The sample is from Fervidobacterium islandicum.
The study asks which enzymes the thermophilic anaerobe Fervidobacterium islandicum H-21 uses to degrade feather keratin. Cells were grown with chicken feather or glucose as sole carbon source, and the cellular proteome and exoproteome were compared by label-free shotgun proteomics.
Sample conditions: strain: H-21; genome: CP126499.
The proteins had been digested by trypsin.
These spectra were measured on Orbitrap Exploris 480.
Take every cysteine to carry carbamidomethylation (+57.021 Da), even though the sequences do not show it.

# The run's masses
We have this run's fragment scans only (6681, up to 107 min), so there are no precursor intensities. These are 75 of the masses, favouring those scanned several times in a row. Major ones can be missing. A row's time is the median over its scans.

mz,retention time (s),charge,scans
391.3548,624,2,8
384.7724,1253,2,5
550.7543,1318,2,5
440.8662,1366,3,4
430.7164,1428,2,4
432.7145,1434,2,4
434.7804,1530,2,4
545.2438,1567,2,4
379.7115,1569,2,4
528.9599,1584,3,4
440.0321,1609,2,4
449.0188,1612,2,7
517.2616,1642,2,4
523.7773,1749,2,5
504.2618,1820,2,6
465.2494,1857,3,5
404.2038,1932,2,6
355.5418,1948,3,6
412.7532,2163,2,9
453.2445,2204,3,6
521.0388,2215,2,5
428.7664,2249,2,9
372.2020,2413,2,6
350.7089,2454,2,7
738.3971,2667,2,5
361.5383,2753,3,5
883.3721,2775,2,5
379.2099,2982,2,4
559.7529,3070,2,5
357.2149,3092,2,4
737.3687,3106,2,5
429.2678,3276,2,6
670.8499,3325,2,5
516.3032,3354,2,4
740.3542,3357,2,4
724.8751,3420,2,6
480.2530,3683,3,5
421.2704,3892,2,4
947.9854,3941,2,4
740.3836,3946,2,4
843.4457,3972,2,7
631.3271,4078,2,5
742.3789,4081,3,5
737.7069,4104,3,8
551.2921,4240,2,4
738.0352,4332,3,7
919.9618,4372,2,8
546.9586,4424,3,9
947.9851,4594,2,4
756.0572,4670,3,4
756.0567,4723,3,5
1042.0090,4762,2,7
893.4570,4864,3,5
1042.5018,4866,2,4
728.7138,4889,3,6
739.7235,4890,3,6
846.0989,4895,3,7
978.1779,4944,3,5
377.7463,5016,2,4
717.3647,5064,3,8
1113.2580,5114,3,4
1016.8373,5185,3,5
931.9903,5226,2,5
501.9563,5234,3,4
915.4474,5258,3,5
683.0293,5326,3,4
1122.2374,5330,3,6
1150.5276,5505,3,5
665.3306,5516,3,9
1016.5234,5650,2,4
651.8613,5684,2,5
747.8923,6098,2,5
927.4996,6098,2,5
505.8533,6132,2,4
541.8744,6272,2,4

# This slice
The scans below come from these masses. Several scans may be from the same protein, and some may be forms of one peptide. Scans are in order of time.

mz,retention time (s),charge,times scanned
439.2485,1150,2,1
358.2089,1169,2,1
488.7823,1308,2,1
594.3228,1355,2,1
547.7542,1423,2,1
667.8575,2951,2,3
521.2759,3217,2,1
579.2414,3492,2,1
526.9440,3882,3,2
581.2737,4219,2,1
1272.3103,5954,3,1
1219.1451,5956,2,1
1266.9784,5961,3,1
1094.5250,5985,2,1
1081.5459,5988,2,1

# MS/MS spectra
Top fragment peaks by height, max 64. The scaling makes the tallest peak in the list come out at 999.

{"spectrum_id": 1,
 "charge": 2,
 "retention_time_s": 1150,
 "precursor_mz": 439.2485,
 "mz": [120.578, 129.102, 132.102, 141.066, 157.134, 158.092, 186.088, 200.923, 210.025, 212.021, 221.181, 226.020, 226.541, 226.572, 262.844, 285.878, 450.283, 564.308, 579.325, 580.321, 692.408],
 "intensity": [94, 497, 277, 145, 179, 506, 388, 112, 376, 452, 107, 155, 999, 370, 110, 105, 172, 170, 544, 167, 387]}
Candidate: NAIEFRK, probability 0.95
From: Alpha-amylase (NA23_09780, A0AAI8CLY0)
Peaks accounted for: 579.325 y4 | 158.092 a2 | 129.102 y1-H2O | 186.088 b2 | 692.408 y5 | 450.283 y3

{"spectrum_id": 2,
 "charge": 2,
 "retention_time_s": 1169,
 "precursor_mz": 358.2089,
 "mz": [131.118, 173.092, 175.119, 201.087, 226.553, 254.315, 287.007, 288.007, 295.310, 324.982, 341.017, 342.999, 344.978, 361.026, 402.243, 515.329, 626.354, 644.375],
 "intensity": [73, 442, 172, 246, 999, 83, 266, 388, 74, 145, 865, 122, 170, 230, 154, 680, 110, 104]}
Candidate: AELRLGG, probability 0.95
From: ABC transporter substrate-binding protein (NA23_09000, A0AAI8GDQ4)
Peaks accounted for: 515.329 y5 | 173.092 a2 | 201.087 b2 | 402.243 y4 | 626.354 y6-H2O | 644.375 y6

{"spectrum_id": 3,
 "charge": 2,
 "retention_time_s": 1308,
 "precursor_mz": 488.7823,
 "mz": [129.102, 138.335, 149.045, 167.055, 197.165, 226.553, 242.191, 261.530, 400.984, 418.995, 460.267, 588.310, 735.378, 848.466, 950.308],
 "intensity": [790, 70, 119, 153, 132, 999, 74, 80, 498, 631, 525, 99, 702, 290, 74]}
Candidate: KIFAENVR, probability 0.90
From: ABC transporter substrate-binding protein (NA23_09000, A0AAI8GDQ4)
Peaks accounted for: 735.378 y6 | 848.466 y7 | 588.310 y5 | 242.191 b2

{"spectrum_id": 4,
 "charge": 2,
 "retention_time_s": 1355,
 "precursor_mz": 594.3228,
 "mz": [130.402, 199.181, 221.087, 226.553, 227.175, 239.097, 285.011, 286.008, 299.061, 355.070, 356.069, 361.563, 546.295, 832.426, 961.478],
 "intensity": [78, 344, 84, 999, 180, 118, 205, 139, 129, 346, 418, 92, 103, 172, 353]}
Candidate: IIETNAGNTVR, probability 0.90
From: ABC transporter substrate-binding protein (NA23_09000, A0AAI8GDQ4)
Peaks accounted for: 961.478 y9 | 199.181 a2 | 227.175 b2 | 832.426 y8 | 546.295 y5

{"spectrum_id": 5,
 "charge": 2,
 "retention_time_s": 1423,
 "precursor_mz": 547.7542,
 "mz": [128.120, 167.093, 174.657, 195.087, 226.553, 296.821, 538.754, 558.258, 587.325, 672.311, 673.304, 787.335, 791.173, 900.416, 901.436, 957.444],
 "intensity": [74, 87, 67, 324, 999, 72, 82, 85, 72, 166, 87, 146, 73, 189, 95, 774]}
Candidate: HGLDNYRGY, probability 0.99
From: Lysozyme C (LYZ, P00698, Gallus gallus), a common contaminant
Peaks accounted for: 957.444 y8 | 195.087 b2 | 900.416 y7 | 672.311 y5 | 787.335 y6 | 167.093 a2 | 558.258 y4 | 538.754 p-H2O++

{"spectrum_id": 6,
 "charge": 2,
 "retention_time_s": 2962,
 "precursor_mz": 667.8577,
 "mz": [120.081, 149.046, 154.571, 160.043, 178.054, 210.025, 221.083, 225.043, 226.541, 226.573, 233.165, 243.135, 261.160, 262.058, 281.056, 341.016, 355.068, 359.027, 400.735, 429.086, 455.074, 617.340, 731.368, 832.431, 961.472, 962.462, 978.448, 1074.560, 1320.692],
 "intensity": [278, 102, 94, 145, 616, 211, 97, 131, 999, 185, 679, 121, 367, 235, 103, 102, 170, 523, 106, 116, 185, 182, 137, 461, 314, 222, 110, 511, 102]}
Candidate: FIIETNAGNTVR, probability 0.90
From: ABC transporter substrate-binding protein (NA23_09000, A0AAI8GDQ4)
Peaks accounted for: 233.165 a2 | 1074.560 y10 | 832.431 y8 | 261.160 b2 | 961.472 y9 | 120.081 immonium F | 617.340 y6

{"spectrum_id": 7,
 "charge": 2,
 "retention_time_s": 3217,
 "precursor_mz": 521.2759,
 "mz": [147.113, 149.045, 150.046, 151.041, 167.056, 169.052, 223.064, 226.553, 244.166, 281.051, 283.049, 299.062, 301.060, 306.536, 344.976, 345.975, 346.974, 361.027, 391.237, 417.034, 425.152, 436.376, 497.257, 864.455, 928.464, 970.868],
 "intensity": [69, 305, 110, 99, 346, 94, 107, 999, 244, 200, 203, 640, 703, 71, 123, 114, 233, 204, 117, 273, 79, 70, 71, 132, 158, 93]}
Candidate: LGGM[Oxidation]YIFPK, probability 0.85
From: ABC transporter substrate-binding protein (NA23_09000, A0AAI8GDQ4)
Peaks accounted for: 244.166 y2 | 928.464 y8 | 391.237 y3 | 147.113 y1

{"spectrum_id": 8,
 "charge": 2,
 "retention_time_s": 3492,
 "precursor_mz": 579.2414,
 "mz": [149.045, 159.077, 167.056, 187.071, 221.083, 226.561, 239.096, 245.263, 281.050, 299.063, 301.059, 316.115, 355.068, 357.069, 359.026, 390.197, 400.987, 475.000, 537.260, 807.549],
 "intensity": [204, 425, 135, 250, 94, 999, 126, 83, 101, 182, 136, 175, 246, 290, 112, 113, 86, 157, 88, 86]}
Candidate: unassigned

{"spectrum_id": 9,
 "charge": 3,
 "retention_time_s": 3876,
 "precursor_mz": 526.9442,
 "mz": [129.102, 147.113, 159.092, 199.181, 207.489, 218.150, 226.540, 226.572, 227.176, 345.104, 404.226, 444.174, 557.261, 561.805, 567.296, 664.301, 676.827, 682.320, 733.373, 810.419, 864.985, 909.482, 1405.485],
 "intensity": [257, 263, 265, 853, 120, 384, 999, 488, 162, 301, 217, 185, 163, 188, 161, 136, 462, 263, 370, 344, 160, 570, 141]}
Candidate: ILDDNVVKDYWAK, probability 0.99
From: ABC transporter substrate-binding protein (NA23_09000, A0AAI8GDQ4)
Peaks accounted for: 199.181 a2 | 909.482 y7 | 676.827 y11++ | 218.150 y2 | 733.373 y12++ | 810.419 y6 | 345.104 int. DDN | 159.092 immonium W | 147.113 y1 | 682.320 y5 | 129.102 y1-H2O | 404.226 y3 | 561.805 y9++ | 444.174 int. DDNV | 227.176 b2 | 567.296 y4 | 664.301 y5-H2O

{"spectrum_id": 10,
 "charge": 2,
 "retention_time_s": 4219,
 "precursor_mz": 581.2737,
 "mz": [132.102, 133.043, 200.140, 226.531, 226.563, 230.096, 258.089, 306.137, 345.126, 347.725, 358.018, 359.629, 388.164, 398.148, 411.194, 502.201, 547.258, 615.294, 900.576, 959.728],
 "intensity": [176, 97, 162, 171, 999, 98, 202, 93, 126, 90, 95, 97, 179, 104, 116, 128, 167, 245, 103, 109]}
Candidate: NLCNIPCSAL, probability 0.80
From: Lysozyme C (LYZ, P00698, Gallus gallus), a common contaminant, if the peptide is right
Peaks accounted for: 615.294 b5 | 388.164 b3 | 132.102 y1 | 547.258 y5 | 200.140 a2 | 502.201 b4 | 133.043 immonium C(cam)

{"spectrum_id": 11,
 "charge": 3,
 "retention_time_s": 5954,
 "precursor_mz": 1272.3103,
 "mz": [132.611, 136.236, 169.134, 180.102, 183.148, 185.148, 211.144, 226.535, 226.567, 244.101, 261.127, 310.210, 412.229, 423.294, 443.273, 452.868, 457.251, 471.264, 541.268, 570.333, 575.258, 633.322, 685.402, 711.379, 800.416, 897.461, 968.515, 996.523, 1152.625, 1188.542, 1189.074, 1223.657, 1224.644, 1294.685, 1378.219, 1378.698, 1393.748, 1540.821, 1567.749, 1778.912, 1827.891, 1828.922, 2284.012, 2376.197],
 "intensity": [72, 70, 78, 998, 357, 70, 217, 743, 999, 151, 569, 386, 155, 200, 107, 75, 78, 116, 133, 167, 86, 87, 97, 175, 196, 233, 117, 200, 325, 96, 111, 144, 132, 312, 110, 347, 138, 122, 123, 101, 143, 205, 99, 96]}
Candidate: IM[Oxidation]PIVIFDDPALVGGNGYVGDDFVAAGIVWAVDHGAK, probability 0.90
From: S8 family serine peptidase (NA23_06745, A0AAI8GDG2)
Peaks accounted for: 261.127 b2 | 310.210 int. PIV | 1152.625 y11 | 1294.685 y13 | 423.294 int. PIVI | 570.333 b5 | 412.229 y4 | 1223.657 y12 | 1827.891 y18 | 1393.748 y14 | 1540.821 y15 | 471.264 b4 | 1378.219 y28++ | 457.251 int. M[Oxidation]PIV

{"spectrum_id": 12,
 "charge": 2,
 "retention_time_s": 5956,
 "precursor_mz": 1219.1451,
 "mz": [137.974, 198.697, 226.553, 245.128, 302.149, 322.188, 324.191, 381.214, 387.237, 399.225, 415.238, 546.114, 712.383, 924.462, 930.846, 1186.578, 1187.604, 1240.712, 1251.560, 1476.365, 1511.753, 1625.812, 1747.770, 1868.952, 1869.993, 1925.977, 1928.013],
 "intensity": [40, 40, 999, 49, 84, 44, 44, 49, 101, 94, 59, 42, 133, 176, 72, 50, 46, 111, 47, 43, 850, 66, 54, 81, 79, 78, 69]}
Candidate: EIVGLGPFIPVEYVPDQYVRF, probability 0.90
From: ABC transporter substrate-binding protein (NA23_09000, A0AAI8GDQ4)
Peaks accounted for: 1511.753 y12 | 924.462 y7 | 712.383 y5 | 399.225 b4 | 302.149 int. GPF | 1868.952 y15 | 1925.977 y16 | 1186.578 y9 | 245.128 int. PF | 381.214 b4-H2O | 324.191 b3-H2O | 322.188 y2

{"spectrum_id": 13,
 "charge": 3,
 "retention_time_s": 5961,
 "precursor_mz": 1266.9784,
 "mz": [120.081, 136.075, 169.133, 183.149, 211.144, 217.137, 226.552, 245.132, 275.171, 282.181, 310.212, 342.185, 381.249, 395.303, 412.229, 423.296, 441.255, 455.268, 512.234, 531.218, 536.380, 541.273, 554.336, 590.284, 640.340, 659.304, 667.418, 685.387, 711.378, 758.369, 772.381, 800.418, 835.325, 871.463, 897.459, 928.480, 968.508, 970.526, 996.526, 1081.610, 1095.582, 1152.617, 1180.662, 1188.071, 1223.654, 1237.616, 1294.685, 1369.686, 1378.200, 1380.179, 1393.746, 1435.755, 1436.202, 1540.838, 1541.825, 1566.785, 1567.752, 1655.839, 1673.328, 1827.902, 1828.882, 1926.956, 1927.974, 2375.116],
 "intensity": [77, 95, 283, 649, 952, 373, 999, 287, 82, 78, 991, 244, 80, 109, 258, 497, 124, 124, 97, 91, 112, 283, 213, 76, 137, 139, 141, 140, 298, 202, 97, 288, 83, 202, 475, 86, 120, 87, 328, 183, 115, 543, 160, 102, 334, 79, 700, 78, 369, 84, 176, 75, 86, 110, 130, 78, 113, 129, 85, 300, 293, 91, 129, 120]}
Compared with scan 11, the neutral mass is about 16.00 Da lighter. Recurring here: scan 11's y4, y11, y12, y13, y14, y15, y18 and y28++. Shifted by that mass: scan 11's b2 to 245.132, b4 to 455.268, b5 to 554.336.
Candidate: IMPIVIFDDPALVGGNGYVGDDFVAAGIVWAVDHGAK, probability 0.98
From: S8 family serine peptidase (NA23_06745, A0AAI8GDG2)
Peaks accounted for: 310.212 int. PIV | 1294.685 y13 | 1152.617 y11 | 423.296 int. PIVI | 217.137 a2 | 1378.200 y28++ | 1223.654 y12 | 1827.902 y18 | 245.132 b2 | 412.229 y4 | 342.185 b3 | 554.336 b5 | 1393.746 y14 | 667.418 b6 | 685.387 int. PIVIFD | 1655.839 y16 | 1927.974 y19 13C | 441.255 int. MPIV | 455.268 b4 | 2375.116 y24 | 1095.582 y10 | 1540.838 y15 | 1188.071 y24++ | 136.075 immonium Y | 1926.956 y19 | 275.171 y3 | 381.249 int. PALV | 1237.616 y25++ | 282.181 int. PAL | 1369.686 y28-NH3++ | 1566.785 y31++ | 120.081 immonium F

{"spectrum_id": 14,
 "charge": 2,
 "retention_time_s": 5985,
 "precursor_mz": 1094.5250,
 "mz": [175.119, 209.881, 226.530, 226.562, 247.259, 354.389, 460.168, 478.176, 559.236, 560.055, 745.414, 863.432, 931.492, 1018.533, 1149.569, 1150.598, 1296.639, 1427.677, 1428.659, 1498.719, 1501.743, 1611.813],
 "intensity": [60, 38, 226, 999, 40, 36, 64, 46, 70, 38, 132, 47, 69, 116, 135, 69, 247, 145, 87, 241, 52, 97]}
Candidate: TSSSDVIAMFMSWGGTLIER, probability 0.99
From: ABC transporter substrate-binding protein (NA23_09000, A0AAI8GDQ4)
Peaks accounted for: 1296.639 y11 | 1498.719 y13 | 1427.677 y12 | 1149.569 y10 | 745.414 y7 | 1018.533 y9 | 1611.813 y14 | 559.236 b6-H2O | 931.492 y8 | 460.168 b5-H2O | 175.119 y1 | 478.176 b5

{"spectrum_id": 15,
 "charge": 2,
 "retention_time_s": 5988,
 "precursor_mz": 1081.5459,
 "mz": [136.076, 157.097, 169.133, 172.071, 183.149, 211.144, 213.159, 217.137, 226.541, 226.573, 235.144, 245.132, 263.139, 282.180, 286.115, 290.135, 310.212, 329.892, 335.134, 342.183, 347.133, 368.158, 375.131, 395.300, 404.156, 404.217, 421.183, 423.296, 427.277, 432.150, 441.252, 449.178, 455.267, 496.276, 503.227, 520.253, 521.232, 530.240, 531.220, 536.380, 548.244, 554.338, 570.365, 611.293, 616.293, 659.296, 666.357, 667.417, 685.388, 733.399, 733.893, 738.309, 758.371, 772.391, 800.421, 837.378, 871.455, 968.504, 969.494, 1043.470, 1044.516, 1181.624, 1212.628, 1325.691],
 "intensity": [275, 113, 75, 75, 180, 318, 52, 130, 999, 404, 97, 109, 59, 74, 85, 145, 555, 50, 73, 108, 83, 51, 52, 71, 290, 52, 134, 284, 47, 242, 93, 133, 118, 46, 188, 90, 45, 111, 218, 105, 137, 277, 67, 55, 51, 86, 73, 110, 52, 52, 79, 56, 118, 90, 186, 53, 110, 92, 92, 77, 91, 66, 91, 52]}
Against scan 13, this peptide measures about 1636.84 Da lighter. Recurring here: scan 13's b2, b3, b4, b5 and b6.
Candidate: IMPIVIFDDPALVGGNGYVGD, probability 0.90
From: S8 family serine peptidase (NA23_06745, A0AAI8GDG2)
Peaks accounted for: 554.338 b5 | 136.076 immonium Y | 290.135 y3 | 217.137 a2 | 455.267 b4 | 667.417 b6 | 245.132 b2 | 342.183 b3 | 1212.628 b11 | 738.309 y8 | 837.378 y9

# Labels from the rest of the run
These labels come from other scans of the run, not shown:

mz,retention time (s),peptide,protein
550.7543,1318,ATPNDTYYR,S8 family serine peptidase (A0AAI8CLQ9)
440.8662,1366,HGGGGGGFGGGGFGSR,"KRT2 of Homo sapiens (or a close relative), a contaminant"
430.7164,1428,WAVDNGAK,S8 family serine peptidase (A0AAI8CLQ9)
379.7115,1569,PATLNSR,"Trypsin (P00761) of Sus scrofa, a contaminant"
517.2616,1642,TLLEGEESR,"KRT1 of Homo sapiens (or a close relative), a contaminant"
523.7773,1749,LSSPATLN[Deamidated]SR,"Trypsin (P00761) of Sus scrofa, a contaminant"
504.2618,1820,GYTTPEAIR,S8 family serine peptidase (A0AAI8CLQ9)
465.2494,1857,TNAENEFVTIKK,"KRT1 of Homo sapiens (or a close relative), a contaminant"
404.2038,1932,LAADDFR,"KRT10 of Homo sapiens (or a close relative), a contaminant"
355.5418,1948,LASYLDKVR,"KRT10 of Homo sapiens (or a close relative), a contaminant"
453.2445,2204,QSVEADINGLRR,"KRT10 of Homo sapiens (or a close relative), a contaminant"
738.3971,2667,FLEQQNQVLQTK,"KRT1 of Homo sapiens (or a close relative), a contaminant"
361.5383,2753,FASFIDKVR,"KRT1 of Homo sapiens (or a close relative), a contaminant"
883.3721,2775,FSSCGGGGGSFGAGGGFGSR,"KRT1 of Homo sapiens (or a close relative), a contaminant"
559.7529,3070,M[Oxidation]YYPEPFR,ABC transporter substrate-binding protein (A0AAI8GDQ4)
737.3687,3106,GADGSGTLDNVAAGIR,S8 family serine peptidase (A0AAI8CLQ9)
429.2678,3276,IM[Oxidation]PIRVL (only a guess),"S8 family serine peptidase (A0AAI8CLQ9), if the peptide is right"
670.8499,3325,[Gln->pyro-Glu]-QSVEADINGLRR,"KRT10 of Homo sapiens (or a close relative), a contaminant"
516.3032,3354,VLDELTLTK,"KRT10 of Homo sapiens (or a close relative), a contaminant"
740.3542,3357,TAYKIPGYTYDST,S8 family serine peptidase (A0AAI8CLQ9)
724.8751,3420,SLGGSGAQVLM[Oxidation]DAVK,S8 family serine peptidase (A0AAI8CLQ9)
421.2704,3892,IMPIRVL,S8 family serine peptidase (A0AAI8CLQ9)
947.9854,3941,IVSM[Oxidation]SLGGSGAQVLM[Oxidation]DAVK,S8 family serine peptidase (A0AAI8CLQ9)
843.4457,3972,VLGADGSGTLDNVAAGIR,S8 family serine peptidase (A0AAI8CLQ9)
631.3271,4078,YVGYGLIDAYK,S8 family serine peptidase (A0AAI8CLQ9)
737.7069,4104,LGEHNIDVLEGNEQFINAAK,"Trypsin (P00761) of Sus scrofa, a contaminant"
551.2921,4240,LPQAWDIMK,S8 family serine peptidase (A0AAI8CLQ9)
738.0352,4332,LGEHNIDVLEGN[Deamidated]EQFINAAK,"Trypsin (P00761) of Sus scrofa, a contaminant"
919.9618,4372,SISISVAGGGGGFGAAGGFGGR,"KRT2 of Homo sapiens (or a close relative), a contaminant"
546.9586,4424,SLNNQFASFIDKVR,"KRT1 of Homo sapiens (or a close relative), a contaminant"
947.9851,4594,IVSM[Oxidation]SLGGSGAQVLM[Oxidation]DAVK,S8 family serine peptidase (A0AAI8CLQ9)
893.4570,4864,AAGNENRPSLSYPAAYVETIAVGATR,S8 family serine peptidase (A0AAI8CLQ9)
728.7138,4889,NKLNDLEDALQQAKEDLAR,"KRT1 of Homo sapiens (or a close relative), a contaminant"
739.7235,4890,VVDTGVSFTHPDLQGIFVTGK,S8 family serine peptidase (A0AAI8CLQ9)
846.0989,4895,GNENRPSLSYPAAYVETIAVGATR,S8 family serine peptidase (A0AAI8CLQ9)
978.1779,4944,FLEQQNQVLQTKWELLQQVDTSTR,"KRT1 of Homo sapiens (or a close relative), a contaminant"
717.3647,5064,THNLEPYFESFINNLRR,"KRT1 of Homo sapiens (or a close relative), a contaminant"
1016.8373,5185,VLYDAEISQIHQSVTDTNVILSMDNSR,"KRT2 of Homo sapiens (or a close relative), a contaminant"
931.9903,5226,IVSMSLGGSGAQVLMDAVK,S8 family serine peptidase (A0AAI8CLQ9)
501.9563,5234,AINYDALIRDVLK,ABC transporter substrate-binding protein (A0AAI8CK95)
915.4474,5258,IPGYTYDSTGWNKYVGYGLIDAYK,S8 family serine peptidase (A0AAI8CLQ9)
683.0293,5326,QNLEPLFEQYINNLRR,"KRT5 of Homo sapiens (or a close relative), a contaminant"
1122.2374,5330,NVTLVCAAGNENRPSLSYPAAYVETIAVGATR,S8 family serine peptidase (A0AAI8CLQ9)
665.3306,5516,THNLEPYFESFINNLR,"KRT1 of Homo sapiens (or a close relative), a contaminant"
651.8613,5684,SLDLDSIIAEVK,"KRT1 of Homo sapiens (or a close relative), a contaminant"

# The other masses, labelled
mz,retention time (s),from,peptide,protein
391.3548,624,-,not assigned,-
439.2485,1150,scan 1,NAIEFRK,Alpha-amylase (A0AAI8CLY0)
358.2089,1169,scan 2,AELRLGG,ABC transporter substrate-binding protein (A0AAI8GDQ4)
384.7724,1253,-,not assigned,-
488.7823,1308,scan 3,KIFAENVR,ABC transporter substrate-binding protein (A0AAI8GDQ4)
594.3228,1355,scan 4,IIETNAGNTVR,ABC transporter substrate-binding protein (A0AAI8GDQ4)
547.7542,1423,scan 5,HGLDNYRGY,"LYZ of Gallus gallus, a contaminant"
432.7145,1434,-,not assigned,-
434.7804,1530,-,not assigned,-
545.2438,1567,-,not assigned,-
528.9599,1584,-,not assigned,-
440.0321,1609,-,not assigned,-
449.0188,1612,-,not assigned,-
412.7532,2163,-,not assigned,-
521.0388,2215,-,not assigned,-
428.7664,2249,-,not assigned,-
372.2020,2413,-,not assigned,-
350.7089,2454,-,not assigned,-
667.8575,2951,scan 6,FIIETNAGNTVR,ABC transporter substrate-binding protein (A0AAI8GDQ4)
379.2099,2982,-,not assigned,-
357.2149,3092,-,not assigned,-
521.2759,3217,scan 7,LGGM[Oxidation]YIFPK,ABC transporter substrate-binding protein (A0AAI8GDQ4)
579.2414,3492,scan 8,not assigned,-
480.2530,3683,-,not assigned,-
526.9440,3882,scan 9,ILDDNVVKDYWAK,ABC transporter substrate-binding protein (A0AAI8GDQ4)
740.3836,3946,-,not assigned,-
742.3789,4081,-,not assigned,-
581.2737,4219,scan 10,NLCNIPCSAL (uncertain),"LYZ of Gallus gallus, a contaminant, if the peptide is right"
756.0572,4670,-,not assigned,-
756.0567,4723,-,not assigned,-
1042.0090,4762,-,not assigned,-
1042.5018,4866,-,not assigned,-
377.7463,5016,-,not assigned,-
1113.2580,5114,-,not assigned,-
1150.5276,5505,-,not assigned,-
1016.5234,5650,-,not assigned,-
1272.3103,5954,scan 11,IM[Oxidation]PIVIFDDPALVGGNGYVGDDFVAAGIVWAVDHGAK,S8 family serine peptidase (A0AAI8GDG2)
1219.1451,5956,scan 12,EIVGLGPFIPVEYVPDQYVRF,ABC transporter substrate-binding protein (A0AAI8GDQ4)
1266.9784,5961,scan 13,IMPIVIFDDPALVGGNGYVGDDFVAAGIVWAVDHGAK,S8 family serine peptidase (A0AAI8GDG2)
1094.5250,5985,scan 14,TSSSDVIAMFMSWGGTLIER,ABC transporter substrate-binding protein (A0AAI8GDQ4)
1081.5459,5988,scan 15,IMPIVIFDDPALVGGNGYVGD,S8 family serine peptidase (A0AAI8GDG2)
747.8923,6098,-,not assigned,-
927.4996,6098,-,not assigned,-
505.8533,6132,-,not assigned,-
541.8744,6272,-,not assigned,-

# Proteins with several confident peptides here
- Scans 2, 3, 4, 6, 7, 9, 12 and 14: 8 peptides of ABC transporter substrate-binding protein (NA23_09000, A0AAI8GDQ4). These scans cover residues 53-72, 175-183, 208-228, 379-385, 404-415 and 508-528 of its 577 residues.
- Scans 11, 13 and 15: 2 peptides of S8 family serine peptidase (NA23_06745, A0AAI8GDG2). These scans cover residues 253-289 of its 699 residues.